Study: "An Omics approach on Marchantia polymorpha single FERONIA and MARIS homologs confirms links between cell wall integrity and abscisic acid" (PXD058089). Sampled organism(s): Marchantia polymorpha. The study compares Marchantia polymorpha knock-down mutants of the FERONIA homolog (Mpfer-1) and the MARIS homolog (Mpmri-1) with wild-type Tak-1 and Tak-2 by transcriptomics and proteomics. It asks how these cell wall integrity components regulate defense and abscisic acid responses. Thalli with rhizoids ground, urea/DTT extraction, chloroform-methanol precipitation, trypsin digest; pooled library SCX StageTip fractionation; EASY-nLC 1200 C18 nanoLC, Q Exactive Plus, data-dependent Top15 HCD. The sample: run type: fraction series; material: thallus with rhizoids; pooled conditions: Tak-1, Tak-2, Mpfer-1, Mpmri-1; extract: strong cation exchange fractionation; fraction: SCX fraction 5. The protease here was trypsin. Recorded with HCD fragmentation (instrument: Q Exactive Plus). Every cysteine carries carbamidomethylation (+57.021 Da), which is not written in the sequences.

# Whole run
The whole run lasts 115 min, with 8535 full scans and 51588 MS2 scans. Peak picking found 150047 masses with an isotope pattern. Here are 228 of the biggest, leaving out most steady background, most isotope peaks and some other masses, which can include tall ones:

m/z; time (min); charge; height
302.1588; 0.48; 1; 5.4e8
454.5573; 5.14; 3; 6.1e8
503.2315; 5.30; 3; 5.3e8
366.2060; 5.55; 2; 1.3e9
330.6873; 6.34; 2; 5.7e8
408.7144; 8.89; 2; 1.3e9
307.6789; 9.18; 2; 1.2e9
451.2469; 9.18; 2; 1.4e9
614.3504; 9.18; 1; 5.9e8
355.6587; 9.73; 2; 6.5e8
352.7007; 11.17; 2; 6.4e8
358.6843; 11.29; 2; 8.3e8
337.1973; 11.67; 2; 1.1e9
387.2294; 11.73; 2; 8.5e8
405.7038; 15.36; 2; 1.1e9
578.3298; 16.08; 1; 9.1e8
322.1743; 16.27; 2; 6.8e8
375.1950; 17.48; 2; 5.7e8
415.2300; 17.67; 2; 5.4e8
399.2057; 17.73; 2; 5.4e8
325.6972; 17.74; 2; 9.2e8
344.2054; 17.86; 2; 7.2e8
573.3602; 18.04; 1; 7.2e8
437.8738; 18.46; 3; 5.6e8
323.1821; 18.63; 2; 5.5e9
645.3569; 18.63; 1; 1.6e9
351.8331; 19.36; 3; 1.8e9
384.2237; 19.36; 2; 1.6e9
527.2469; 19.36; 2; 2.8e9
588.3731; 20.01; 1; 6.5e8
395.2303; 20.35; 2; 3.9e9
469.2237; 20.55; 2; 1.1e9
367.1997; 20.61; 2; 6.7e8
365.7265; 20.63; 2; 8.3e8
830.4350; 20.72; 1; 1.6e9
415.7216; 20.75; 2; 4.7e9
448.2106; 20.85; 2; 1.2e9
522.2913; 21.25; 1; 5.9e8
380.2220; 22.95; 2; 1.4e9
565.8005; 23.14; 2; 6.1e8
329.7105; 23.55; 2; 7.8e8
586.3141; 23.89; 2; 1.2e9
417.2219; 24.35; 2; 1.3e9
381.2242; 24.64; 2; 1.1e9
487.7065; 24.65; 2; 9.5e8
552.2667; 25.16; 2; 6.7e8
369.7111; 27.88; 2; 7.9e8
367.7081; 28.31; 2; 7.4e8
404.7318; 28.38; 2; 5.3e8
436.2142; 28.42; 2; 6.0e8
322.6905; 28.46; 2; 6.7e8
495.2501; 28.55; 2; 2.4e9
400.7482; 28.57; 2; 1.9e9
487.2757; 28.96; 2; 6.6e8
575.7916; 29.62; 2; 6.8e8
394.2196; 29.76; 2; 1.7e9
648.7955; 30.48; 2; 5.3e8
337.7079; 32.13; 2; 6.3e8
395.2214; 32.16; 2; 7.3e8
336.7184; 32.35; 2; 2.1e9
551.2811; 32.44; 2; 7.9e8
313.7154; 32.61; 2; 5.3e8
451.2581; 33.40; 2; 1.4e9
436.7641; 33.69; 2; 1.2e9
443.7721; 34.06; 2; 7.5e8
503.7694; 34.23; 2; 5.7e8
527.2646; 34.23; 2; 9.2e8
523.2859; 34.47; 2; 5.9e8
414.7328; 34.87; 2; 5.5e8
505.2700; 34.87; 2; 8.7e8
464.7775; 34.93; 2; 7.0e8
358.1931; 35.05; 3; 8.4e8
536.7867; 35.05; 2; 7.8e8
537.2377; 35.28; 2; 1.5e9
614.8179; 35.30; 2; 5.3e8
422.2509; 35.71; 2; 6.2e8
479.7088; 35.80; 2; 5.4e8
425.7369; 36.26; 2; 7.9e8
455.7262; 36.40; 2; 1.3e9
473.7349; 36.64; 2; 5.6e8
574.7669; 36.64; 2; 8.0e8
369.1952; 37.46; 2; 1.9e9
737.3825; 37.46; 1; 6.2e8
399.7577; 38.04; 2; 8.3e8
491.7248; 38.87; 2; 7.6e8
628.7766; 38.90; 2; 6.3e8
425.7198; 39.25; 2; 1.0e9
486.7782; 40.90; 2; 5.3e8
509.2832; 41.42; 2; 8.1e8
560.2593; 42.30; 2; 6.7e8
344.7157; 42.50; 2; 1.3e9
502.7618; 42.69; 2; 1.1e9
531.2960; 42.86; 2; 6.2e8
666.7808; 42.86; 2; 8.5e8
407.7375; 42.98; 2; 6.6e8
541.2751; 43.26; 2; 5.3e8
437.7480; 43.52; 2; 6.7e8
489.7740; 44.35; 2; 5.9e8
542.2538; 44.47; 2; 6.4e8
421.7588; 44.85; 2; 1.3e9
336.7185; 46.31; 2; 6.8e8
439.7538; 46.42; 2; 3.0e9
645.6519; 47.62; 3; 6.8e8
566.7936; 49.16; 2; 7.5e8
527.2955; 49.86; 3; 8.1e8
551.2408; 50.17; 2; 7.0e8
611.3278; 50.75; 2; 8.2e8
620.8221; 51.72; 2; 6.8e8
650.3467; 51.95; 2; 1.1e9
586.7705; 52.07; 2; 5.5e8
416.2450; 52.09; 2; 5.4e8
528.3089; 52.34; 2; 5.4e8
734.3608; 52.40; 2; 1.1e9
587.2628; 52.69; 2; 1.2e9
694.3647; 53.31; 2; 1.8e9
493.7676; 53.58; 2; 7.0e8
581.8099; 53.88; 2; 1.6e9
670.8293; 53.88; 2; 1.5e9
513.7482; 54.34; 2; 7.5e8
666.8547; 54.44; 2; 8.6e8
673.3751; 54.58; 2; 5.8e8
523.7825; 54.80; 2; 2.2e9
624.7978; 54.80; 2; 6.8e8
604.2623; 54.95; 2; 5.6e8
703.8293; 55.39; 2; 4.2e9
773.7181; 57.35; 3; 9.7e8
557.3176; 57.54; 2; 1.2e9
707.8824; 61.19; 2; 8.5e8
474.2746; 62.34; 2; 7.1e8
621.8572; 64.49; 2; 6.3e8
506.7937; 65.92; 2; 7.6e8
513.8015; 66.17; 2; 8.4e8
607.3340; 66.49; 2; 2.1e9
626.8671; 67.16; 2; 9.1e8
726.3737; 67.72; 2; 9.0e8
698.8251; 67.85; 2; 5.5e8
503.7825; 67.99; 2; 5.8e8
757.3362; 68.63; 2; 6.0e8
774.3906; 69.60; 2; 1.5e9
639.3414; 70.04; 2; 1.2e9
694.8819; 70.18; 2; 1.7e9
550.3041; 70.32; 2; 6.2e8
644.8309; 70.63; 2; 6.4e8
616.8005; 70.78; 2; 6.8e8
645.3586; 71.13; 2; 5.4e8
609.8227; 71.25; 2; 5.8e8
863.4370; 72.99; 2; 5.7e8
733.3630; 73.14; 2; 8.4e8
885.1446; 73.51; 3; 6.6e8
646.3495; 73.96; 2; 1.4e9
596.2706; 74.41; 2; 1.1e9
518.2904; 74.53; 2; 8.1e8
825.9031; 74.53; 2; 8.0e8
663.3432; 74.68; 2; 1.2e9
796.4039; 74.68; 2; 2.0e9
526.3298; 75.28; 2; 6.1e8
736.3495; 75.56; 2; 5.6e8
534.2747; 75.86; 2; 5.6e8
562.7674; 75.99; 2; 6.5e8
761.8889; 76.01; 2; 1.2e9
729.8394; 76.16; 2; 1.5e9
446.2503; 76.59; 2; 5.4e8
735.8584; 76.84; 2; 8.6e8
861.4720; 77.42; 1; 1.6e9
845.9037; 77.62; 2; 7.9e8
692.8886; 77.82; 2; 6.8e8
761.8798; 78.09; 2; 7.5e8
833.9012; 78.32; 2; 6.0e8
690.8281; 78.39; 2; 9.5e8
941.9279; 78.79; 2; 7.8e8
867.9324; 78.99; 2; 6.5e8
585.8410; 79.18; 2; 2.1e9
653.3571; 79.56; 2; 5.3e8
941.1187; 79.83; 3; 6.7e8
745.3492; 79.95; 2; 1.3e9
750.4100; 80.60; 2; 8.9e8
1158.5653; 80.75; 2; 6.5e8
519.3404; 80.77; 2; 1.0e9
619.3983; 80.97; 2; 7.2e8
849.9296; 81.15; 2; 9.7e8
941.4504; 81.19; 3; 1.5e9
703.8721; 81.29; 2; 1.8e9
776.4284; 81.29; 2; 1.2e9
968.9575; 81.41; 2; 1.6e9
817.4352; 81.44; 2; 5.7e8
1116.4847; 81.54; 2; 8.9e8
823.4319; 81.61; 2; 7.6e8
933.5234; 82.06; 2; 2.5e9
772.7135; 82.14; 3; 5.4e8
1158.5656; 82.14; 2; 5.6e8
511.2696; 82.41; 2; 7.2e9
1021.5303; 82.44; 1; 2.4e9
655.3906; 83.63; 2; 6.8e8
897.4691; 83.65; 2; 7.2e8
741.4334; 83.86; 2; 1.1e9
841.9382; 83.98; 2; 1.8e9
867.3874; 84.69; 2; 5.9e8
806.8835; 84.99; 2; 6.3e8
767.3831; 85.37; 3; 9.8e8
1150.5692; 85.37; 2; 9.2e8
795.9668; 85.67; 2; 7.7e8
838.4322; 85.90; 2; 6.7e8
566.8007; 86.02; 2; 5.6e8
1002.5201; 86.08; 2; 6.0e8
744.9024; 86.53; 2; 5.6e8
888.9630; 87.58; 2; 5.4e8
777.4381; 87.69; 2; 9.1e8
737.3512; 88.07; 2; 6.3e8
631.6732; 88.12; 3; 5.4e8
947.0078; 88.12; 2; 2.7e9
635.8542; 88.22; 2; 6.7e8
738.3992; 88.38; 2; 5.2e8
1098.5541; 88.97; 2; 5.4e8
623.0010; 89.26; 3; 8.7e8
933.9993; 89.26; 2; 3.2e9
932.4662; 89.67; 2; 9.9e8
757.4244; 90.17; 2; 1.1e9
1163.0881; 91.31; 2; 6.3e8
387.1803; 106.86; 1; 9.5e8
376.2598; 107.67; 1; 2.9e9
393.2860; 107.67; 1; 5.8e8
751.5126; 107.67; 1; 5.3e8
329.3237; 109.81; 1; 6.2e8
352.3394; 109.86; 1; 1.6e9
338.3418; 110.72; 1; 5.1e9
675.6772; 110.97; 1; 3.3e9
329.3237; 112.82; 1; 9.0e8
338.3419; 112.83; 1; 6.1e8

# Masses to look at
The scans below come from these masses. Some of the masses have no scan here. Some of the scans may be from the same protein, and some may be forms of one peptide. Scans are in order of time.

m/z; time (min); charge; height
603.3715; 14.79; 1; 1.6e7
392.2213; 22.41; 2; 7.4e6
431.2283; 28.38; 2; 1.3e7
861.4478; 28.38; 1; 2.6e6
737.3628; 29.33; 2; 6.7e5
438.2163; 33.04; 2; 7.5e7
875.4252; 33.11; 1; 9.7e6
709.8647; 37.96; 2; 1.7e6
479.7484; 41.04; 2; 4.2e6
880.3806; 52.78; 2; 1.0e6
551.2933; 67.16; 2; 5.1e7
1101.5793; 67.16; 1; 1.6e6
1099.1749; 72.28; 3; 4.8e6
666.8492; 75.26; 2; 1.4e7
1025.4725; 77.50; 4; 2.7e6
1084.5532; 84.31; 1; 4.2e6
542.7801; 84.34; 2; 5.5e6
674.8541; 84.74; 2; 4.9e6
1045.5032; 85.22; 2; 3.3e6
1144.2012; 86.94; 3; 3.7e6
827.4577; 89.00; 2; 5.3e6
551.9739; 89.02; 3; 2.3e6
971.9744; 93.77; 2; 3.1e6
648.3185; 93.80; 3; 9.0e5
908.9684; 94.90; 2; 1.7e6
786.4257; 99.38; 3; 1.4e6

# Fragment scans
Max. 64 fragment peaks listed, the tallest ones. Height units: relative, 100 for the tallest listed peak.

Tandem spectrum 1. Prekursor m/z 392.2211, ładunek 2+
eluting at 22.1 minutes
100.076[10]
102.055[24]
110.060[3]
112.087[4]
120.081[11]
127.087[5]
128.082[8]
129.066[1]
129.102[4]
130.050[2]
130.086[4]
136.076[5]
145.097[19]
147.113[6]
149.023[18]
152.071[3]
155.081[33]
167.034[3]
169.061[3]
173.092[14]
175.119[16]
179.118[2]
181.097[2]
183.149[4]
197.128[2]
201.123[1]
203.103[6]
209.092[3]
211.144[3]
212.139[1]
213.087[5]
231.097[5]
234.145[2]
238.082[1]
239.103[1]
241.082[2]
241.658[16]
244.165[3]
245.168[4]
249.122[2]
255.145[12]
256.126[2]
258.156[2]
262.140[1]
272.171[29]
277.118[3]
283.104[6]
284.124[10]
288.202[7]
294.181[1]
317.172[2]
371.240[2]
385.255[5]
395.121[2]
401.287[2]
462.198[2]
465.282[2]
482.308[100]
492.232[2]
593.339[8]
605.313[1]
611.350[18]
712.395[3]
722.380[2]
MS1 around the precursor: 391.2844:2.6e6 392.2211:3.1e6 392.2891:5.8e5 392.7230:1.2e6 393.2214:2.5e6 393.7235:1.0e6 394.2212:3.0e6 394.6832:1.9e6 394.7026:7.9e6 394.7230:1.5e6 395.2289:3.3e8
Interpreted peaks:
| m/z | ion |
|---|---|
| 175.119 | y1 |
| 272.171 | y2 |
| 385.255 | y3 |
| 482.308 | y4 |
| 241.658 | y4++ |
| 611.350 | y5 |
| 712.395 | y6 |
| 173.092 | b2 |
| 255.145 | y2-NH3 |
| 465.282 | y4-NH3 |
| 593.339 | y5-H2O |
| 155.081 | b2-H2O |
| 284.124 | b3-H2O |
| 145.097 | a2 |
| 183.149 | PL-CO internal |
| 203.103 | TE-CO internal |
| 211.144 | PL internal |
| 213.087 | TE-H2O internal |
| 231.097 | TE internal |
| 102.055 | immonium E |
| 112.087 | immonium R-NH3 |
Candidate: ATEPLPR
Match confidence: near certain
Protein: Xaa-Pro aminopeptidase P (AXG93_406s1470, A0A176VBA4)

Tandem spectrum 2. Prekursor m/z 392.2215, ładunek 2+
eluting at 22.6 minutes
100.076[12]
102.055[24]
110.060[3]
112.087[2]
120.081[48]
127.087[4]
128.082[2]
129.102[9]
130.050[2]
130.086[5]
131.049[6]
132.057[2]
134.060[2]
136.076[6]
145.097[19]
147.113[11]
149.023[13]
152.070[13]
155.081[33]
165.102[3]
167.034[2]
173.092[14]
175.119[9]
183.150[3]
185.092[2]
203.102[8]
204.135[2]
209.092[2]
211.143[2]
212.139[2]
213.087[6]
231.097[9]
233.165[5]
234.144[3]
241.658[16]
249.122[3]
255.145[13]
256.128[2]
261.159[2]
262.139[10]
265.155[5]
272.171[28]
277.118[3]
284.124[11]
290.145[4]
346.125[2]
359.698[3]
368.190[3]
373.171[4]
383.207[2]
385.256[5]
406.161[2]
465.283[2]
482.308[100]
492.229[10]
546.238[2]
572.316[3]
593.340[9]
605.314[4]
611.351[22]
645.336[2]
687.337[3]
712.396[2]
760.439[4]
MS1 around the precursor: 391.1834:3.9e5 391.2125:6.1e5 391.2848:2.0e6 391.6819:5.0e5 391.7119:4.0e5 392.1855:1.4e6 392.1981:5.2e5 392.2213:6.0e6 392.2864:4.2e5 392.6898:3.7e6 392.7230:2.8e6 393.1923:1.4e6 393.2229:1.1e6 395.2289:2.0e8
The same precursor as scan 1. The peaks in common include that scan's b2, y1, y2, y3, y4, y4++, y5 and y6.
Interpreted peaks:
| m/z | ion |
|---|---|
| 175.119 | y1 |
| 272.171 | y2 |
| 385.256 | y3 |
| 482.308 | y4 |
| 241.658 | y4++ |
| 611.351 | y5 |
| 712.396 | y6 |
| 173.092 | b2 |
| 255.145 | y2-NH3 |
| 465.283 | y4-NH3 |
| 593.340 | y5-H2O |
| 155.081 | b2-H2O |
| 284.124 | b3-H2O |
| 145.097 | a2 |
| 183.150 | PL-CO internal |
| 203.102 | TE-CO internal |
| 211.143 | PL internal |
| 213.087 | TE-H2O internal |
| 231.097 | TE internal |
| 102.055 | immonium E |
| 112.087 | immonium R-NH3 |
Candidate: ATEPLPR
Match confidence: near certain
Protein: Xaa-Pro aminopeptidase P (AXG93_406s1470, A0A176VBA4)

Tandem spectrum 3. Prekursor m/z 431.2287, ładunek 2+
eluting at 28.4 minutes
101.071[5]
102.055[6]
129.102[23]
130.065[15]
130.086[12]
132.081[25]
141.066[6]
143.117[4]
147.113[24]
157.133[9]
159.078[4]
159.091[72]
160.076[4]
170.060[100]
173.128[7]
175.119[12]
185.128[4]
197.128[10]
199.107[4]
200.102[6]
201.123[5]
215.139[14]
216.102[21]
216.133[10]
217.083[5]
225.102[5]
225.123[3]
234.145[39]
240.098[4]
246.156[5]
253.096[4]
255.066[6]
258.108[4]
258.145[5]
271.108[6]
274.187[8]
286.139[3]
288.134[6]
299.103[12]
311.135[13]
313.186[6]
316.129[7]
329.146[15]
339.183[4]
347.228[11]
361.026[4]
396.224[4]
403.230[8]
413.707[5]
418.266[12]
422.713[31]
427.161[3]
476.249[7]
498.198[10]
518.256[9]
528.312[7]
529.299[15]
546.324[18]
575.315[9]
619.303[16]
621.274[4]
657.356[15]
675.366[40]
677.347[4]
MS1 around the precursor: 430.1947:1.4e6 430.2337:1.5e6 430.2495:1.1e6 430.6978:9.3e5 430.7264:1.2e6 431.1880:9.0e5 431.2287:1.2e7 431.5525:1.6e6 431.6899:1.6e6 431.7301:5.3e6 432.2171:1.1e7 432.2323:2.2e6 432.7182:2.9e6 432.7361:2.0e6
Interpreted peaks:
| m/z | ion |
|---|---|
| 147.113 | y1 |
| 234.145 | y2 |
| 347.228 | y3 |
| 418.266 | y4 |
| 546.324 | y5 |
| 675.366 | y6 |
| 316.129 | b2 |
| 129.102 | y1-H2O |
| 130.086 | y1-NH3 |
| 216.133 | y2-H2O |
| 201.123 | y4-NH3++ |
| 528.312 | y5-H2O |
| 529.299 | y5-NH3 |
| 657.356 | y6-H2O |
| 427.161 | b3-NH3 |
| 498.198 | b4-NH3 |
| 288.134 | a2 |
| 422.713 | precursor-NH3++ |
| 157.133 | AI-CO internal |
| 185.128 | AI internal |
| 200.102 | QA internal |
| 240.098 | EQ-H2O internal |
| 258.108 | EQ internal |
| 311.135 | EQA-H2O internal |
| 313.186 | QAI internal |
| 329.146 | EQA internal |
| 101.071 | immonium Q |
| 102.055 | immonium E |
| 159.091 | immonium W |
Candidate: WEQAISK
Match confidence: near certain
Protein: Xaa-Pro aminopeptidase P (AXG93_406s1470, A0A176VBA4)

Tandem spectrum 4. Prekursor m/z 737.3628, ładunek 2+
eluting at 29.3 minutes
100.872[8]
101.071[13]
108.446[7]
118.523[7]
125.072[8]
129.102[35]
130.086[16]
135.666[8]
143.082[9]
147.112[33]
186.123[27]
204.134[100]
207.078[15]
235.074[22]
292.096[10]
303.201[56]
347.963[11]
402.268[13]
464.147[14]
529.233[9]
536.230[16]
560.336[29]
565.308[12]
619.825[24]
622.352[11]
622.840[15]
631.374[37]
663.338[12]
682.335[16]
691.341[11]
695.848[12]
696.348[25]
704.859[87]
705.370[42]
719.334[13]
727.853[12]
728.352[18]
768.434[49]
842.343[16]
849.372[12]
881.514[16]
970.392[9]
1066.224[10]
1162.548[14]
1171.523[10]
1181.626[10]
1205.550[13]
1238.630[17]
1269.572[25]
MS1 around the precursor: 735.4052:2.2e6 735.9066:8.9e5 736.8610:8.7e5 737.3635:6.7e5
Interpreted peaks: none made
Candidate: none found

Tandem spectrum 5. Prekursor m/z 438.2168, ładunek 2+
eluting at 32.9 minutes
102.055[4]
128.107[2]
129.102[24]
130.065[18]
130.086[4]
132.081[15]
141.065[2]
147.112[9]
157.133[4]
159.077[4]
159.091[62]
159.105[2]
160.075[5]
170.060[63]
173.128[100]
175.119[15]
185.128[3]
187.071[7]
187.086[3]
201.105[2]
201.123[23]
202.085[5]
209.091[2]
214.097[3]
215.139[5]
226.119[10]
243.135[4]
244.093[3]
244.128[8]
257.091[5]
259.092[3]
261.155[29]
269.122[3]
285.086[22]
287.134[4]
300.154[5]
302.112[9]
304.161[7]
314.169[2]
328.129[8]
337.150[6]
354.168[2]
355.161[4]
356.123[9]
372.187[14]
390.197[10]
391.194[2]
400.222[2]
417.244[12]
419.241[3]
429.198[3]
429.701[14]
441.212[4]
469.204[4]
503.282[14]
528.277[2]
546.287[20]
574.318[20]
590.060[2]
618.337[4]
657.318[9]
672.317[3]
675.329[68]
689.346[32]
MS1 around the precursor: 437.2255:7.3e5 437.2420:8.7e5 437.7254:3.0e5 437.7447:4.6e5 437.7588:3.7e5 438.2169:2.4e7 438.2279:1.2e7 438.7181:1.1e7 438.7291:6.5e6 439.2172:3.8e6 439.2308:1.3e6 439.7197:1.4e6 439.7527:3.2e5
Interpreted peaks:
| m/z | ion |
|---|---|
| 147.112 | y1 |
| 261.155 | y2 |
| 390.197 | y3 |
| 503.282 | y4 |
| 574.318 | y5 |
| 689.346 | y6 |
| 302.112 | b2 |
| 129.102 | y1-H2O |
| 130.086 | y1-NH3 |
| 244.128 | y2-NH3 |
| 372.187 | y3-H2O |
| 672.317 | y6-NH3 |
| 429.701 | precursor-NH3++ |
| 300.154 | DAI internal |
| 314.169 | AIE internal |
| 429.198 | DAIE internal |
| 102.055 | immonium E |
| 159.091 | immonium W |
Candidate: WDAIENK
Match confidence: near certain
Protein: Cyanobacterial aminoacyl-tRNA synthetase CAAD domain-containing protein (AXG93_1200s1470, A0A176WLM6)

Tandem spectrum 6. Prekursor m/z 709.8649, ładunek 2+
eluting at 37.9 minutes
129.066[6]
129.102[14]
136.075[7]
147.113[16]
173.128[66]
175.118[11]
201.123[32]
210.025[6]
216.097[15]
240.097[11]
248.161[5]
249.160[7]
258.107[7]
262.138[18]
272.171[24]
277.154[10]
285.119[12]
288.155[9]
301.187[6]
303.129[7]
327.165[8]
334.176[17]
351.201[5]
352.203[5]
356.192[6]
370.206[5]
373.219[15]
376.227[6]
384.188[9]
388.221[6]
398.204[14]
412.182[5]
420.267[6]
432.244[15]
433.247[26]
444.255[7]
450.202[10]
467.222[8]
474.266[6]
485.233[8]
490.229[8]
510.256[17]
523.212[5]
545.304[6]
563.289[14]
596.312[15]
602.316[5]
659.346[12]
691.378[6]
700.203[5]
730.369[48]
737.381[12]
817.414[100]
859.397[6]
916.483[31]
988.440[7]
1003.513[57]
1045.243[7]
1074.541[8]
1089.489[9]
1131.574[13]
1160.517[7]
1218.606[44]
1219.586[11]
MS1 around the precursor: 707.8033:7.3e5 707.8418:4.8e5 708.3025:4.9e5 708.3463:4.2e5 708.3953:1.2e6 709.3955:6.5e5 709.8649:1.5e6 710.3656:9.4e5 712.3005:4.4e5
Interpreted peaks:
| m/z | ion |
|---|---|
| 175.118 | y1 |
| 272.171 | y2 |
| 373.219 | y3 |
| 444.255 | y4 |
| 545.304 | y5 |
| 659.346 | y6 |
| 817.414 | y8 |
| 916.483 | y9 |
| 1003.513 | y10 |
| 1131.574 | y12 |
| 1218.606 | y13 |
| 201.123 | b2 |
| 288.155 | b3 |
| 602.316 | b7 |
| 356.192 | y3-NH3 |
| 327.165 | b4-H2O |
| 398.204 | b5-H2O |
| 485.233 | b6-H2O |
| 173.128 | a2 |
| 129.066 | GA internal |
| 216.097 | NT internal |
| 303.129 | SGAS internal |
Candidate: SISGASVSANTATPR
Match confidence: near certain
Protein: PPM-type phosphatase domain-containing protein (Mp_1g01520, A0AAF6AKE4)

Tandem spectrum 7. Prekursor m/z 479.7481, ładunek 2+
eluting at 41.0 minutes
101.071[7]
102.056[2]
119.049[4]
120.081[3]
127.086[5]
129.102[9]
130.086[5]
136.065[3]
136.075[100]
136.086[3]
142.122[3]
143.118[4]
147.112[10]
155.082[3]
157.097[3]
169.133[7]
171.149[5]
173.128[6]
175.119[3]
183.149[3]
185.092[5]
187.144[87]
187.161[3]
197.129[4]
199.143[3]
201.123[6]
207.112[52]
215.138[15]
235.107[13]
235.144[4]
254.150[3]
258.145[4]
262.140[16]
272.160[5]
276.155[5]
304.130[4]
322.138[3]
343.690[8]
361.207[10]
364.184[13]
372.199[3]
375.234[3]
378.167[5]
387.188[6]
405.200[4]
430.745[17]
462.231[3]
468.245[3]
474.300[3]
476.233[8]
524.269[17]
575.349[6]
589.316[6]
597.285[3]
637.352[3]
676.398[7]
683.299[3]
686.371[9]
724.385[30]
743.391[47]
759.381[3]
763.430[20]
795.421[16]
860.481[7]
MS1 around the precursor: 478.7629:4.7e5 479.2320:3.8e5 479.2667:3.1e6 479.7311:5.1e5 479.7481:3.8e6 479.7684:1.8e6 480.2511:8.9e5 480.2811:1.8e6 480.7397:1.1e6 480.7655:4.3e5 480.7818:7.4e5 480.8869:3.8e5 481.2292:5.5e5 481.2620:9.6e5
Interpreted peaks:
| m/z | ion |
|---|---|
| 147.112 | y1 |
| 262.140 | y2 |
| 361.207 | y3 |
| 524.269 | y4 |
| 637.352 | y5 |
| 724.385 | y6 |
| 795.421 | y7 |
| 235.107 | b2 |
| 322.138 | b3 |
| 129.102 | y1-H2O |
| 130.086 | y1-NH3 |
| 304.130 | b3-H2O |
| 207.112 | a2 |
| 173.128 | SI-CO internal |
| 201.123 | SI internal |
| 364.184 | SIY internal |
| 378.167 | YVD internal |
| 136.075 | immonium Y |
Candidate: YASIYVDK
Match confidence: near certain
Protein: Xaa-Pro aminopeptidase P (AXG93_406s1470, A0A176VBA4)
Probably mixed in: TLGPLAEEK, charge 2, m/z 479.27; its peaks: b2 215.138, b3 272.160, y2 276.155, y4 476.233, y5 589.316, y6 686.371, y7 743.391

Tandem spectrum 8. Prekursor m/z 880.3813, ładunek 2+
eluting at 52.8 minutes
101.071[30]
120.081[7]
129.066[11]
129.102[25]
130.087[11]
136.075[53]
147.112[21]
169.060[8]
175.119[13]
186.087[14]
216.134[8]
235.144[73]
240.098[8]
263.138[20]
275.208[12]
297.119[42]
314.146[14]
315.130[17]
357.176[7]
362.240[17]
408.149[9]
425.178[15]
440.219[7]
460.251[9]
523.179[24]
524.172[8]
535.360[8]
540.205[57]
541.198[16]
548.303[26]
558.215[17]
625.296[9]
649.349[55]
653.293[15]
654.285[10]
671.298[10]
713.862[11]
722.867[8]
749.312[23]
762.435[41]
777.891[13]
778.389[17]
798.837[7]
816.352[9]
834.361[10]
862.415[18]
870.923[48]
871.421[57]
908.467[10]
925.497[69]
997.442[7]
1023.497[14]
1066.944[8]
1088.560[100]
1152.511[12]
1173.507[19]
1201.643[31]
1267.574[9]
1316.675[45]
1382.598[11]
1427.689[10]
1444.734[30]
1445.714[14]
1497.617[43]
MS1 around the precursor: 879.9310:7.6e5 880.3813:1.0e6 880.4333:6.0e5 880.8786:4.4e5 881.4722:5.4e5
Interpreted peaks:
| m/z | ion |
|---|---|
| 147.112 | y1 |
| 275.208 | y2 |
| 535.360 | y4 |
| 908.467 | y7 |
| 1023.497 | y8 |
| 1267.574 | y10 |
| 1382.598 | y11 |
| 1497.617 | y12 |
| 749.312 | y12++ |
| 263.138 | b2 |
| 129.102 | y1-H2O |
| 130.087 | y1-NH3 |
| 235.144 | a2 |
| 120.081 | immonium F |
| 136.075 | immonium Y |
Candidate: YVDDDEDDEEFLKK
Match confidence: near certain
Protein: RanBP2-type domain-containing protein (AXG93_115s1750, A0A176W657)

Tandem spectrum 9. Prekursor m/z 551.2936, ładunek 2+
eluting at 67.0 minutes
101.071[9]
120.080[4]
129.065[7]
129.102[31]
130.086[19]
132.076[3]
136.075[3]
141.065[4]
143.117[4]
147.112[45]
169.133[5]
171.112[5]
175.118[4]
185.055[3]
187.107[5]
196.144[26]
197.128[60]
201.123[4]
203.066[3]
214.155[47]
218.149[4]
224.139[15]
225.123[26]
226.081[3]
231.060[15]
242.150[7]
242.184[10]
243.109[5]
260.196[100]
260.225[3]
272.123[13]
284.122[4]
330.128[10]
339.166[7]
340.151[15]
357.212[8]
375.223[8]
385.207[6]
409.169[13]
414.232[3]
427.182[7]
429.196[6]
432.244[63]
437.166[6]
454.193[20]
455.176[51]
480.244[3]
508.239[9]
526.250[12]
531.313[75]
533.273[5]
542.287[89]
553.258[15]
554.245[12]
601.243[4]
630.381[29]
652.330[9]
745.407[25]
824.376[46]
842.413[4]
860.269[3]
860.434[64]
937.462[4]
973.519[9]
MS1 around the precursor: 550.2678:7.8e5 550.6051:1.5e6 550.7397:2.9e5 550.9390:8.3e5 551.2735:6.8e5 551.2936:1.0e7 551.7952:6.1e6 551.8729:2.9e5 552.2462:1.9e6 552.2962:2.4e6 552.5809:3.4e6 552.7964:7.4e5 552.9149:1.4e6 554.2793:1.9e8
Interpreted peaks:
| m/z | ion |
|---|---|
| 147.112 | y1 |
| 260.196 | y2 |
| 375.223 | y3 |
| 432.244 | y4 |
| 531.313 | y5 |
| 630.381 | y6 |
| 745.407 | y7 |
| 860.434 | y8 |
| 973.519 | y9 |
| 242.150 | b2 |
| 129.102 | y1-H2O |
| 130.086 | y1-NH3 |
| 242.184 | y2-H2O |
| 357.212 | y3-H2O |
| 414.232 | y4-H2O |
| 224.139 | b2-H2O |
| 225.123 | b2-NH3 |
| 339.166 | b3-H2O |
| 340.151 | b3-NH3 |
| 454.193 | b4-H2O |
| 455.176 | b4-NH3 |
| 553.258 | b5-H2O |
| 554.245 | b5-NH3 |
| 652.330 | b6-H2O |
| 824.376 | b8-H2O |
| 937.462 | b9-H2O |
| 101.071 | a1 |
| 214.155 | a2 |
| 542.287 | precursor-H2O++ |
| 203.066 | DD-CO internal |
| 231.060 | DD internal |
| 272.123 | VGD internal |
| 330.128 | DDV internal |
| 385.207 | VGDL internal |
| 429.196 | DDVV internal |
Candidate: QLDDVVGDLK
Match confidence: near certain
Protein: Cyanobacterial aminoacyl-tRNA synthetase CAAD domain-containing protein (AXG93_1200s1470, A0A176WLM6)

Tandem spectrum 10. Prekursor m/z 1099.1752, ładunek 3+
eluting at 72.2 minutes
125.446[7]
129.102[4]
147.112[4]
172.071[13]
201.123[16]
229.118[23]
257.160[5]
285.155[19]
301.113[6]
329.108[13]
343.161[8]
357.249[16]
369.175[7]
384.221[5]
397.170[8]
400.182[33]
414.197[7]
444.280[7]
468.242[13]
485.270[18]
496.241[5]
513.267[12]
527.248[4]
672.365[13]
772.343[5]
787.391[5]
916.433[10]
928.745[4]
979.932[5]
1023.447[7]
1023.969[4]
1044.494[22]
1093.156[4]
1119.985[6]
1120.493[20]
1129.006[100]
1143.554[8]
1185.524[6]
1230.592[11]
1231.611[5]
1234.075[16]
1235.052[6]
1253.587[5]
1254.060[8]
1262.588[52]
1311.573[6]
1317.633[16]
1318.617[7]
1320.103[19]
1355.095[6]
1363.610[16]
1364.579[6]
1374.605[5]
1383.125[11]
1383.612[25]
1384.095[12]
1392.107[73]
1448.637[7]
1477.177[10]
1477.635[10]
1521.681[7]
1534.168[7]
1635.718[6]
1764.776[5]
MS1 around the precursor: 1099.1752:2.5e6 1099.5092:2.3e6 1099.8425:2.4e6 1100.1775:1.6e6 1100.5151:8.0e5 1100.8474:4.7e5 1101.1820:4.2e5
Interpreted peaks:
| m/z | ion |
|---|---|
| 147.112 | y1 |
| 357.249 | y3 |
| 444.280 | y4 |
| 672.365 | y6 |
| 787.391 | y7 |
| 916.433 | y8 |
| 1044.494 | y9 |
| 1143.554 | y10 |
| 1230.592 | y11 |
| 1317.633 | y12 |
| 1129.006 | y21++ |
| 1234.075 | y23++ |
| 1262.588 | y24++ |
| 1320.103 | y25++ |
| 1363.610 | y26++ |
| 1477.177 | y29++ |
| 229.118 | b2 |
| 343.161 | b3 |
| 400.182 | b4 |
| 513.267 | b5 |
| 772.343 | b8 |
| 129.102 | y1-H2O |
| 1120.493 | y21-NH3++ |
| 1253.587 | y24-H2O++ |
| 1254.060 | y24-NH3++ |
| 1311.573 | y25-NH3++ |
| 1355.095 | y26-NH3++ |
| 1383.125 | y27-H2O++ |
| 1383.612 | y27-NH3++ |
| 496.241 | b5-NH3 |
| 201.123 | a2 |
| 485.270 | a5 |
| 172.071 | NG internal |
| 285.155 | NGI internal |
| 301.113 | ENG internal |
| 414.197 | ENGI internal |
Candidate: VENGIGSDGPLPNSGHENGFSSVQEDNNSPIK
Match confidence: near certain
Protein: Xaa-Pro aminopeptidase P (AXG93_406s1470, A0A176VBA4)

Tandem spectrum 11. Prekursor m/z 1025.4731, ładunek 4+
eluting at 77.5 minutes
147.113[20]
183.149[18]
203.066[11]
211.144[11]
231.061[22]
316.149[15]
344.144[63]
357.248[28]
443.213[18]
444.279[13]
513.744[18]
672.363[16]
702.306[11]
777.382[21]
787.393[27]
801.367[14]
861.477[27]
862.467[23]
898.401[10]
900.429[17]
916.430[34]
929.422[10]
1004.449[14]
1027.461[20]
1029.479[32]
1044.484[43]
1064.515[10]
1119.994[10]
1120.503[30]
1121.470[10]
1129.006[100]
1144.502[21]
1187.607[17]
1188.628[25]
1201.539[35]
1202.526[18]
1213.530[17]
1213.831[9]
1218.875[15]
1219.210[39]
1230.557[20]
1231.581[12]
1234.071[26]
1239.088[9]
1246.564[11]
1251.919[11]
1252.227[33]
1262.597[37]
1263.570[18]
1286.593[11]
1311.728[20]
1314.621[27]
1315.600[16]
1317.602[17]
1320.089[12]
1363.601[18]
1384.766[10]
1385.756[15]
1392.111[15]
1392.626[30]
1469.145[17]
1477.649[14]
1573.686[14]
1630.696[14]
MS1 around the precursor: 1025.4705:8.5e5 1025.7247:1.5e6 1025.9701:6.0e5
Interpreted peaks:
| m/z | ion |
|---|---|
| 147.113 | y1 |
| 357.248 | y3 |
| 444.279 | y4 |
| 672.363 | y6 |
| 787.393 | y7 |
| 916.430 | y8 |
| 1044.484 | y9 |
| 1317.602 | y12 |
| 1129.006 | y21++ |
| 1234.071 | y23++ |
| 1262.597 | y24++ |
| 1320.089 | y25++ |
| 1363.601 | y26++ |
| 1392.111 | y27++ |
| 1218.875 | y35+++ |
| 1251.919 | y36+++ |
| 231.061 | b2 |
| 344.144 | b3 |
| 443.213 | b4 |
| 801.367 | b7 |
| 900.429 | b8 |
| 1029.479 | b9 |
| 1144.502 | b10 |
| 1201.539 | b11 |
| 1314.621 | b12 |
| 1573.686 | b15 |
| 1630.696 | b16 |
| 1231.581 | b24++ |
| 1477.649 | b29++ |
| 1027.461 | y9-NH3 |
| 513.744 | y9-H2O++ |
| 1119.994 | y21-H2O++ |
| 1120.503 | y21-NH3++ |
| 1469.145 | b29-NH3++ |
| 203.066 | a2 |
| 316.149 | a3 |
| 183.149 | PL-CO internal |
| 211.144 | PL internal |
| 1219.210 | y35+++ isotope |
Candidate: DDIVSDRVEN[Deamidated]GIGSDGPLPNSGHENGFSSVQEDNNSPIK as its M+2 isotope
Match confidence: very likely
Protein: Xaa-Pro aminopeptidase P (AXG93_406s1470, A0A176VBA4)

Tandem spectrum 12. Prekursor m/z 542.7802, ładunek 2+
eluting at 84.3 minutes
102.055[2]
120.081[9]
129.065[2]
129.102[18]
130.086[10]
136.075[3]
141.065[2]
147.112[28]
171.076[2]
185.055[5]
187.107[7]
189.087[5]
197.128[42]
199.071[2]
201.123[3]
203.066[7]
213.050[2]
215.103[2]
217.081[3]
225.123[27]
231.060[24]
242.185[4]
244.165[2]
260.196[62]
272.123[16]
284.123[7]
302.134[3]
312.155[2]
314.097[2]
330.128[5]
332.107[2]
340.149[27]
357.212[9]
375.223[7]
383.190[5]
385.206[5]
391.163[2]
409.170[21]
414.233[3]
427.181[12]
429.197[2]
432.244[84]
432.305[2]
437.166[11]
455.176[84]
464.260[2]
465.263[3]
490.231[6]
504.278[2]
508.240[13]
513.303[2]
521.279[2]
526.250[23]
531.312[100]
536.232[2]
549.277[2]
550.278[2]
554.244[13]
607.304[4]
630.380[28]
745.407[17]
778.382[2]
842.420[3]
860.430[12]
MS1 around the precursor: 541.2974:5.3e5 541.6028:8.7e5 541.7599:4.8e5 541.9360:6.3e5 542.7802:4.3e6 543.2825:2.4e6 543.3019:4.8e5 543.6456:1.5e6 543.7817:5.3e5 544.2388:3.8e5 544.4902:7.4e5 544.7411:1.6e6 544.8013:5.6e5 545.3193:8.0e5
Relative to scan 9, the neutral mass is about 17.03 Da lighter. Recurring here: scan 9's y1, y2, y3, y4, y5, y6, y7 and y8. Shifted by that mass: that scan's b2 to 225.123.
Interpreted peaks:
| m/z | ion |
|---|---|
| 147.112 | y1 |
| 260.196 | y2 |
| 375.223 | y3 |
| 432.244 | y4 |
| 531.312 | y5 |
| 630.380 | y6 |
| 745.407 | y7 |
| 860.430 | y8 |
| 225.123 | b2 |
| 340.149 | b3 |
| 455.176 | b4 |
| 554.244 | b5 |
| 129.102 | y1-H2O |
| 130.086 | y1-NH3 |
| 242.185 | y2-H2O |
| 357.212 | y3-H2O |
| 414.233 | y4-H2O |
| 513.303 | y5-H2O |
| 842.420 | y8-H2O |
| 437.166 | b4-H2O |
| 536.232 | b5-H2O |
| 197.128 | a2 |
| 312.155 | a3 |
| 427.181 | a4 |
| 526.250 | a5 |
| 187.107 | DV-CO internal |
| 203.066 | DD-CO internal |
| 215.103 | DV internal |
| 231.060 | DD internal |
| 272.123 | VGD internal |
| 330.128 | DDV internal |
| 385.206 | VGDL internal |
| 429.197 | DDVV internal |
Candidate: [Gln->pyro-Glu]-QLDDVVGDLK
Match confidence: near certain
Protein: Cyanobacterial aminoacyl-tRNA synthetase CAAD domain-containing protein (AXG93_1200s1470, A0A176WLM6)

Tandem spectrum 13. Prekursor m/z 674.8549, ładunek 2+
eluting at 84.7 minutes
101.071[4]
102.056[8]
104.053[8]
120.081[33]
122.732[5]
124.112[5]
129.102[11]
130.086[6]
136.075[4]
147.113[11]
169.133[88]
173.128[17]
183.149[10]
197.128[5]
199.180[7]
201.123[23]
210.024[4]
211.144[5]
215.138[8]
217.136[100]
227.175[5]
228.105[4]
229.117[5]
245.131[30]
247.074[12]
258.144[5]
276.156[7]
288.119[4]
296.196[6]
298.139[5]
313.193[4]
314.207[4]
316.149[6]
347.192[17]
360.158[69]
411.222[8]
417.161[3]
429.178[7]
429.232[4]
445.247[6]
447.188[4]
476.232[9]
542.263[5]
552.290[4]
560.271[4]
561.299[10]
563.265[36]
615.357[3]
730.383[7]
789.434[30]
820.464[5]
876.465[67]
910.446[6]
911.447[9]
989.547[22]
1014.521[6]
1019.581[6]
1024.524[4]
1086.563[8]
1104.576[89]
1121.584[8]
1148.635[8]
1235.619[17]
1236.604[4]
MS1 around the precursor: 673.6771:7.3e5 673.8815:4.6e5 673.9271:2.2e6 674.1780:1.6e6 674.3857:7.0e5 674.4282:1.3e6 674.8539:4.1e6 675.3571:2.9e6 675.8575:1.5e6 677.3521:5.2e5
Interpreted peaks:
| m/z | ion |
|---|---|
| 147.113 | y1 |
| 276.156 | y2 |
| 347.192 | y3 |
| 476.232 | y4 |
| 563.265 | y5 |
| 789.434 | y7 |
| 876.465 | y8 |
| 989.547 | y9 |
| 1104.576 | y10 |
| 1235.619 | y11 |
| 245.131 | b2 |
| 360.158 | b3 |
| 560.271 | b5 |
| 129.102 | y1-H2O |
| 130.086 | y1-NH3 |
| 258.144 | y2-H2O |
| 1086.563 | y10-H2O |
| 542.263 | b5-H2O |
| 217.136 | a2 |
| 173.128 | LS-CO internal |
| 199.180 | LL-CO internal |
| 201.123 | LS internal |
| 227.175 | LL internal |
| 229.117 | DL internal |
| 247.074 | MD internal |
| 288.119 | SEA internal |
| 296.196 | LSL-H2O internal |
| 298.139 | DLS-H2O internal |
| 314.207 | LSL internal |
| 316.149 | DLS internal |
| 417.161 | SEAE internal |
| 429.232 | DLSL internal |
| 447.188 | MDLS internal |
| 102.056 | immonium E |
| 104.053 | immonium M |
Candidate: LMDLSLLSEAEK
Match confidence: near certain
Protein: Xaa-Pro aminopeptidase P (AXG93_406s1470, A0A176VBA4)

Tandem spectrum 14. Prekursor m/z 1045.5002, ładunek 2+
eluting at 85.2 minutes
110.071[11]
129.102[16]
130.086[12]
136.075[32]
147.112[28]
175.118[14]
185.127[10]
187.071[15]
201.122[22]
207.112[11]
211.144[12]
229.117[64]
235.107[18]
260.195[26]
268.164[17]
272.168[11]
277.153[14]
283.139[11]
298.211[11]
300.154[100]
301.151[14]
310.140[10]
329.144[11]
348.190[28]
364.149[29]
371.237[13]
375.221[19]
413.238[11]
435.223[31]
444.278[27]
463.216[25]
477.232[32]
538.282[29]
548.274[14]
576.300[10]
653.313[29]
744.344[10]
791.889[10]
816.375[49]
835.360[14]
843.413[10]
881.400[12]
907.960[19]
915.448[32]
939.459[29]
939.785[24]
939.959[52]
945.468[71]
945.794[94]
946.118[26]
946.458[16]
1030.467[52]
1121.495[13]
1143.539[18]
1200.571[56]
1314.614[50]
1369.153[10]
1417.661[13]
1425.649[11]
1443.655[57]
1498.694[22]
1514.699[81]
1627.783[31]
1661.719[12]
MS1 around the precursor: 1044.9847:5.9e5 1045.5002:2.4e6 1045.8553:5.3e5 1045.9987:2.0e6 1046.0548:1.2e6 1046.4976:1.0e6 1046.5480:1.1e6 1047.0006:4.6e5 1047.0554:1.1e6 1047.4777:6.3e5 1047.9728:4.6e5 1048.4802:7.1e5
Interpreted peaks:
| m/z | ion |
|---|---|
| 147.112 | y1 |
| 260.195 | y2 |
| 375.221 | y3 |
| 538.282 | y4 |
| 653.313 | y5 |
| 816.375 | y6 |
| 915.448 | y7 |
| 1030.467 | y8 |
| 1200.571 | y10 |
| 1314.614 | y11 |
| 1443.655 | y12 |
| 1514.699 | y13 |
| 1627.783 | y14 |
| 229.117 | b2 |
| 300.154 | b3 |
| 463.216 | b4 |
| 576.300 | b5 |
| 129.102 | y1-H2O |
| 130.086 | y1-NH3 |
| 1425.649 | y12-H2O |
| 201.122 | a2 |
| 435.223 | a4 |
| 185.127 | LA internal |
| 207.112 | AY-CO internal |
| 235.107 | AY internal |
| 277.153 | YL internal |
| 348.190 | AYL internal |
| 364.149 | EAY internal |
| 477.232 | EAYL internal |
| 136.075 | immonium Y |
Candidate: VEAYLAENGIDVYDYDLK
Match confidence: near certain
Protein: Xaa-Pro aminopeptidase P (AXG93_406s1470, A0A176VBA4)

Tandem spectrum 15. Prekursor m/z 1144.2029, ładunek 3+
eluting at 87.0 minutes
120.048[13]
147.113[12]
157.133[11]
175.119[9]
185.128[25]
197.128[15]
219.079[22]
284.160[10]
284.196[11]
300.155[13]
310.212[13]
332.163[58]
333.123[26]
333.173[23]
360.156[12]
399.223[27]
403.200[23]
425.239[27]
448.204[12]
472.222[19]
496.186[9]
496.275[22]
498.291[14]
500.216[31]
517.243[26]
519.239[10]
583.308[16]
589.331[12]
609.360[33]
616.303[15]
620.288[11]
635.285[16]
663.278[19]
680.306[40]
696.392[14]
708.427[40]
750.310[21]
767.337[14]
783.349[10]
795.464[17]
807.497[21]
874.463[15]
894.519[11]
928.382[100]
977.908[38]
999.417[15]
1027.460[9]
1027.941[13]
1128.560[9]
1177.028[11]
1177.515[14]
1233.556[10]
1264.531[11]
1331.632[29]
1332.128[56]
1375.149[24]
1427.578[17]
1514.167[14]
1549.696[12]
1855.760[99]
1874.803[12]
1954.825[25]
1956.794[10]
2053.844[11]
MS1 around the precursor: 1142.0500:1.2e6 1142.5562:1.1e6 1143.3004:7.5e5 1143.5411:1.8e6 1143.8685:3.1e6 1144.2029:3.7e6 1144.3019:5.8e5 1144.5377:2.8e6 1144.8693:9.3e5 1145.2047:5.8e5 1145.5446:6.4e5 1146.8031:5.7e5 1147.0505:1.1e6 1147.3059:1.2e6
Interpreted peaks:
| m/z | ion |
|---|---|
| 147.113 | y1 |
| 333.173 | y3 |
| 448.204 | y4 |
| 519.239 | y5 |
| 620.288 | y6 |
| 783.349 | y7 |
| 999.417 | y9 |
| 500.216 | y9++ |
| 1264.531 | y11 |
| 1855.760 | y16 |
| 928.382 | y16++ |
| 1954.825 | y17 |
| 977.908 | y17++ |
| 1027.460 | y18++ |
| 1177.028 | y21++ |
| 1233.556 | y22++ |
| 1331.632 | y24++ |
| 1375.149 | y25++ |
| 185.128 | b2 |
| 332.163 | b3 |
| 403.200 | b4 |
| 517.243 | b5 |
| 680.306 | b6 |
| 767.337 | b7 |
| 616.303 | b6-CH4SO |
| 663.278 | b6-NH3 |
| 750.310 | b7-NH3 |
| 157.133 | a2 |
| 197.128 | PV internal |
| 219.079 | M[Oxidation]A internal |
| 284.160 | SPV internal |
| 284.196 | ALV internal |
| 300.155 | IDA internal |
| 310.212 | PVI internal |
| 333.123 | M[Oxidation]AN internal |
| 399.223 | VIDA internal |
| 425.239 | PVID internal |
| 496.186 | M[Oxidation]ANY internal |
| 496.275 | PVIDA internal |
| 609.360 | PVIDAL internal |
| 1332.128 | y24++ isotope |
Candidate: ALM[Oxidation]ANYSPVIDALVVPSEDYHQSEYTADADK as its M+2 isotope
Match confidence: near certain
Protein: Xaa-Pro aminopeptidase P (AXG93_406s1470, A0A176VBA4)

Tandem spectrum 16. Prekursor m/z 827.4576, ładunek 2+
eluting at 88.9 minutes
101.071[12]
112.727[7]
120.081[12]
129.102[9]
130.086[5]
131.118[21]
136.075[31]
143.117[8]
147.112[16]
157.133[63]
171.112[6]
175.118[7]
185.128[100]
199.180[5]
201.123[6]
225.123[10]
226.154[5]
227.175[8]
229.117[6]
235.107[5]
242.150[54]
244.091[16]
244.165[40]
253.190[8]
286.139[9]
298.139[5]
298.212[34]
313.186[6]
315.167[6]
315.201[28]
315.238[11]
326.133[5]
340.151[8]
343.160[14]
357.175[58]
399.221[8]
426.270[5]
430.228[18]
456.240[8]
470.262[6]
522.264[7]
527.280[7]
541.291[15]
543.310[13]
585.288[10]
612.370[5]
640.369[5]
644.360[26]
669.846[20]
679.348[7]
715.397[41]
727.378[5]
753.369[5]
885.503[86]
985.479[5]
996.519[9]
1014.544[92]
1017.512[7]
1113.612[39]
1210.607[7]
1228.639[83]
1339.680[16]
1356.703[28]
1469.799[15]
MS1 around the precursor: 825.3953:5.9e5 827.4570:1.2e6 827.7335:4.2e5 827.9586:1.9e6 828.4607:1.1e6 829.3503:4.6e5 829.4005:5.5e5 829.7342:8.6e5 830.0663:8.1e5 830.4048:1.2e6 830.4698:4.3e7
Interpreted peaks:
| m/z | ion |
|---|---|
| 147.112 | y1 |
| 244.165 | y2 |
| 315.201 | y3 |
| 430.228 | y4 |
| 543.310 | y5 |
| 644.360 | y6 |
| 715.397 | y7 |
| 885.503 | y9 |
| 1014.544 | y10 |
| 1113.612 | y11 |
| 1228.639 | y12 |
| 1356.703 | y13 |
| 185.128 | b2 |
| 298.212 | b3 |
| 426.270 | b4 |
| 640.369 | b6 |
| 129.102 | y1-H2O |
| 130.086 | y1-NH3 |
| 226.154 | y2-H2O |
| 1339.680 | y13-NH3 |
| 669.846 | y13-H2O++ |
| 157.133 | a2 |
| 612.370 | a6 |
| 143.117 | GL-CO internal |
| 171.112 | GL internal |
| 199.180 | IL-CO internal |
| 201.123 | VE-CO internal |
| 227.175 | IL internal |
| 229.117 | VE internal |
| 242.150 | LQ internal |
| 244.091 | QD internal |
| 286.139 | VEG internal |
| 343.160 | QDV internal |
| 357.175 | LQD internal |
| 399.221 | VEGL internal |
| 470.262 | ILQD internal |
| 101.071 | immonium Q |
Candidate: AILQDVEGLATLDAPK
Match confidence: near certain
Protein: Xaa-Pro aminopeptidase P (AXG93_406s1470, A0A176VBA4)

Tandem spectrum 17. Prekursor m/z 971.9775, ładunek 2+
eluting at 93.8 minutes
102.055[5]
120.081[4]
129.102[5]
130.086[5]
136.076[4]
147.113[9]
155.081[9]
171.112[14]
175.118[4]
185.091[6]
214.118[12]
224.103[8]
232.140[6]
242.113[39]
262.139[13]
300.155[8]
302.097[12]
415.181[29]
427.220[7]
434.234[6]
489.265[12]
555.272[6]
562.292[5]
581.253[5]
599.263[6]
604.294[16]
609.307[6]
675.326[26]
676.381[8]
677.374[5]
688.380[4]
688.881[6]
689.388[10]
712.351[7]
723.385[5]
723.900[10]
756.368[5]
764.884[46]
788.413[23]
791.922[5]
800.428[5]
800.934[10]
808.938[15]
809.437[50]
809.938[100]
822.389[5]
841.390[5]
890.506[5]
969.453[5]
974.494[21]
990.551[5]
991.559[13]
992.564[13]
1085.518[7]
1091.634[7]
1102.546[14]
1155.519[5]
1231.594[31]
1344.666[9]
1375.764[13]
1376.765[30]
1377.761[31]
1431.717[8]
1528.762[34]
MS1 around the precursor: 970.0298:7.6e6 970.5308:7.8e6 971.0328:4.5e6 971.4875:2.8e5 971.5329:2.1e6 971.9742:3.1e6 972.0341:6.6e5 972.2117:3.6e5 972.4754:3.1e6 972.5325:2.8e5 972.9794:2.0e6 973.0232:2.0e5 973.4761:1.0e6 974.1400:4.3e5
Interpreted peaks:
| m/z | ion |
|---|---|
| 147.113 | y1 |
| 262.139 | y2 |
| 489.265 | y4 |
| 604.294 | y5 |
| 675.326 | y6 |
| 788.413 | y7 |
| 974.494 | y8 |
| 1102.546 | y9 |
| 1231.594 | y10 |
| 1344.666 | y11 |
| 1431.717 | y12 |
| 1528.762 | y13 |
| 764.884 | y13++ |
| 822.389 | y14++ |
| 171.112 | b2 |
| 300.155 | b3 |
| 415.181 | b4 |
| 599.263 | b6 |
| 712.351 | b7 |
| 841.390 | b8 |
| 969.453 | b9 |
| 1155.519 | b10 |
| 129.102 | y1-H2O |
| 130.086 | y1-NH3 |
| 1085.518 | y9-NH3 |
| 756.368 | y13-NH3++ |
| 581.253 | b6-H2O |
| 185.091 | PS internal |
| 302.097 | GED internal |
| 427.220 | PSLE internal |
| 555.272 | PSLEQ internal |
| 102.055 | immonium E |
Candidate: IGEDPSLEQWLADNLDK
Match confidence: near certain
Protein: Xaa-Pro aminopeptidase P (AXG93_406s1470, A0A176VBA4)

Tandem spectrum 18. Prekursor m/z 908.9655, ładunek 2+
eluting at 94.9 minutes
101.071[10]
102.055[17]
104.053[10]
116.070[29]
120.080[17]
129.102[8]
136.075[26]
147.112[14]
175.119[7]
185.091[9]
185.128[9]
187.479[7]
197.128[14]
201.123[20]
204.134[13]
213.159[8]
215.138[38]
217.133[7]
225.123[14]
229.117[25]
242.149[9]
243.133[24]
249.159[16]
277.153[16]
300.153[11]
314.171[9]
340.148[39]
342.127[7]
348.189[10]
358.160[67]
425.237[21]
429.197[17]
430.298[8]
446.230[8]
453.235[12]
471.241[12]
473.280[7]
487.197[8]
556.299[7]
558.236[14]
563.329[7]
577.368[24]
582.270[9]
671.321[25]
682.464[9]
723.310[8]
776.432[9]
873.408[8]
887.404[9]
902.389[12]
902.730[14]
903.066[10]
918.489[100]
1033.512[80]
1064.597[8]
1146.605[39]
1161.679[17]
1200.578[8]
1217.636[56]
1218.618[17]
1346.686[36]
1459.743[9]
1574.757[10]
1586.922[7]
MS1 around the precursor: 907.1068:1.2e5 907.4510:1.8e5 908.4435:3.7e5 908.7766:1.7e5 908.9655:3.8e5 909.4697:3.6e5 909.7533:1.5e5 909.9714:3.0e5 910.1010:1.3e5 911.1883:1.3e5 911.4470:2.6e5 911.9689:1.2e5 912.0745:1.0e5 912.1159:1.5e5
Interpreted peaks:
| m/z | ion |
|---|---|
| 147.112 | y1 |
| 430.298 | y4 |
| 577.368 | y5 |
| 918.489 | y8 |
| 1033.512 | y9 |
| 1146.605 | y10 |
| 1217.636 | y11 |
| 1346.686 | y12 |
| 1459.743 | y13 |
| 243.133 | b2 |
| 358.160 | b3 |
| 471.241 | b4 |
| 671.321 | b6 |
| 129.102 | y1-H2O |
| 225.123 | b2-H2O |
| 340.148 | b3-H2O |
| 453.235 | b4-H2O |
| 582.270 | b5-H2O |
| 102.055 | a1 |
| 215.138 | a2 |
| 185.128 | AI internal |
| 201.123 | ID-CO internal |
| 229.117 | ID internal |
| 300.153 | AID internal |
| 314.171 | IEA internal |
| 342.127 | DPE internal |
| 429.197 | DIEA internal |
| 120.080 | immonium F |
Candidate: EIDIEAIDPEDFGLIK
Match confidence: near certain
Protein: RanBP2-type domain-containing protein (AXG93_115s1750, A0A176W657)

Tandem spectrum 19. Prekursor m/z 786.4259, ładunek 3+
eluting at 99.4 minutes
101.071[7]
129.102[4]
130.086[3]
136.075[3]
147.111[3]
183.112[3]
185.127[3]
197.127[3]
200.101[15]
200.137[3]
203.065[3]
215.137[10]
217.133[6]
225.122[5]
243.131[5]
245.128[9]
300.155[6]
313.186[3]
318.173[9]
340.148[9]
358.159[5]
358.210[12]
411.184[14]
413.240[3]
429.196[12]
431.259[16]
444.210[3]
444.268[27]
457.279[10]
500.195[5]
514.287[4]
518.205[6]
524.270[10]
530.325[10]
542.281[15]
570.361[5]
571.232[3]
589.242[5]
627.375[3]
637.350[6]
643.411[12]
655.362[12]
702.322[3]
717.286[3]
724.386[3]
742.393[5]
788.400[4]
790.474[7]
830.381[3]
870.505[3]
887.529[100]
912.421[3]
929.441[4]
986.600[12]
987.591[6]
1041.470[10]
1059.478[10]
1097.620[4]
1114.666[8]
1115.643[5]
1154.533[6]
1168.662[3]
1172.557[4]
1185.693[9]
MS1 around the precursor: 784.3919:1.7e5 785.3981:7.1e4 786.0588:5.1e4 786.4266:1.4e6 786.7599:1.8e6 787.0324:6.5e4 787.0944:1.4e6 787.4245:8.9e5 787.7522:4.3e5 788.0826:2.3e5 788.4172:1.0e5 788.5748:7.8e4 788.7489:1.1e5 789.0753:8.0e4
Interpreted peaks:
| m/z | ion |
|---|---|
| 147.111 | y1 |
| 318.173 | y3 |
| 431.259 | y4 |
| 530.325 | y5 |
| 643.411 | y6 |
| 790.474 | y7 |
| 887.529 | y8 |
| 444.268 | y8++ |
| 986.600 | y9 |
| 1114.666 | y10 |
| 1185.693 | y11 |
| 243.131 | b2 |
| 358.159 | b3 |
| 429.196 | b4 |
| 542.281 | b5 |
| 655.362 | b6 |
| 742.393 | b7 |
| 1059.478 | b10 |
| 1172.557 | b11 |
| 129.102 | y1-H2O |
| 130.086 | y1-NH3 |
| 870.505 | y8-NH3 |
| 1097.620 | y10-NH3 |
| 1168.662 | y11-NH3 |
| 225.122 | b2-H2O |
| 340.148 | b3-H2O |
| 411.184 | b4-H2O |
| 524.270 | b5-H2O |
| 637.350 | b6-H2O |
| 724.386 | b7-H2O |
| 1041.470 | b10-H2O |
| 1154.533 | b11-H2O |
| 215.137 | a2 |
| 514.287 | a5 |
| 185.127 | AL internal |
| 197.127 | VP internal |
| 200.101 | AQ internal |
| 203.065 | SD internal |
| 217.133 | PF-CO internal |
| 245.128 | PF internal |
| 300.155 | LDA internal |
| 313.186 | LAQ internal |
| 358.210 | PFL internal |
| 413.240 | LDAL internal |
| 457.279 | VPFL internal |
| 570.361 | PFLVL internal |
| 101.071 | immonium Q |
Candidate: ELDALLSDDSLAQVPFLVLGNK
Match confidence: near certain
Protein: GTP-binding protein SAR1A (AXG93_3932s1170, A0A176VJ02)

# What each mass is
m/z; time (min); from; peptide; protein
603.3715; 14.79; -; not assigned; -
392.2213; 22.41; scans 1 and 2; ATEPLPR; Xaa-Pro aminopeptidase P (A0A176VBA4)
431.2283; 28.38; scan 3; WEQAISK; Xaa-Pro aminopeptidase P (A0A176VBA4)
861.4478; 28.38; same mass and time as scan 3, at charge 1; WEQAISK; Xaa-Pro aminopeptidase P (A0A176VBA4)
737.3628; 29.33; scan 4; not assigned; -
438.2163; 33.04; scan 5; WDAIENK; Cyanobacterial aminoacyl-tRNA synthetase CAAD domain-containing protein (A0A176WLM6)
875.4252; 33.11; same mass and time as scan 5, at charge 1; WDAIENK; Cyanobacterial aminoacyl-tRNA synthetase CAAD domain-containing protein (A0A176WLM6)
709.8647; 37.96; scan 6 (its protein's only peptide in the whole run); SISGASVSANTATPR; PPM-type phosphatase domain-containing protein (A0AAF6AKE4) (rests on one peptide)
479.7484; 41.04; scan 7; YASIYVDK; Xaa-Pro aminopeptidase P (A0A176VBA4)
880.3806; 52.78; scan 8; YVDDDEDDEEFLKK; RanBP2-type domain-containing protein (A0A176W657)
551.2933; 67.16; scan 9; QLDDVVGDLK; Cyanobacterial aminoacyl-tRNA synthetase CAAD domain-containing protein (A0A176WLM6)
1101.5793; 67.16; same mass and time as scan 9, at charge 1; QLDDVVGDLK; Cyanobacterial aminoacyl-tRNA synthetase CAAD domain-containing protein (A0A176WLM6)
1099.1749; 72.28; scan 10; VENGIGSDGPLPNSGHENGFSSVQEDNNSPIK; Xaa-Pro aminopeptidase P (A0A176VBA4)
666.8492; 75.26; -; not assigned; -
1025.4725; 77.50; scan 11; DDIVSDRVEN[Deamidated]GIGSDGPLPNSGHENGFSSVQEDNNSPIK as its M+2 isotope; Xaa-Pro aminopeptidase P (A0A176VBA4)
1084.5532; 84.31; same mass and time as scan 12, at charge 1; [Gln->pyro-Glu]-QLDDVVGDLK; Cyanobacterial aminoacyl-tRNA synthetase CAAD domain-containing protein (A0A176WLM6)
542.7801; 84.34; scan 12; [Gln->pyro-Glu]-QLDDVVGDLK; Cyanobacterial aminoacyl-tRNA synthetase CAAD domain-containing protein (A0A176WLM6)
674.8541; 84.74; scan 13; LMDLSLLSEAEK; Xaa-Pro aminopeptidase P (A0A176VBA4)
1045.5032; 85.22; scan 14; VEAYLAENGIDVYDYDLK; Xaa-Pro aminopeptidase P (A0A176VBA4)
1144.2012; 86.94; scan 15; ALM[Oxidation]ANYSPVIDALVVPSEDYHQSEYTADADK as its M+2 isotope; Xaa-Pro aminopeptidase P (A0A176VBA4)
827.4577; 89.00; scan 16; AILQDVEGLATLDAPK; Xaa-Pro aminopeptidase P (A0A176VBA4)
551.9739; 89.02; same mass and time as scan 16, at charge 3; AILQDVEGLATLDAPK; Xaa-Pro aminopeptidase P (A0A176VBA4)
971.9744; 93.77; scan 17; IGEDPSLEQWLADNLDK; Xaa-Pro aminopeptidase P (A0A176VBA4)
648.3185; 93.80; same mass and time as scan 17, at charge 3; IGEDPSLEQWLADNLDK; Xaa-Pro aminopeptidase P (A0A176VBA4)
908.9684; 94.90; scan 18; EIDIEAIDPEDFGLIK; RanBP2-type domain-containing protein (A0A176W657)
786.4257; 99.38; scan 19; ELDALLSDDSLAQVPFLVLGNK; GTP-binding protein SAR1A (A0A176VJ02)

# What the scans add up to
- Scans 1, 2, 3, 7, 10, 11, 13, 14, 15, 16 and 17: 10 peptides of Xaa-Pro aminopeptidase P (AXG93_406s1470, A0A176VBA4). These scans cover residues 14-44, 91-107, 126-132, 226-233, 240-312, 597-608 and 637-643 of its 671 residues.
- Scans 5, 9 and 12: 2 peptides of Cyanobacterial aminoacyl-tRNA synthetase CAAD domain-containing protein (AXG93_1200s1470, A0A176WLM6). These scans cover residues 146-155 and 158-164 of its 250 residues.
- Scans 8 and 18: 2 peptides of RanBP2-type domain-containing protein (AXG93_115s1750, A0A176W657). These scans cover residues 303-318 and 692-705 of its 851 residues.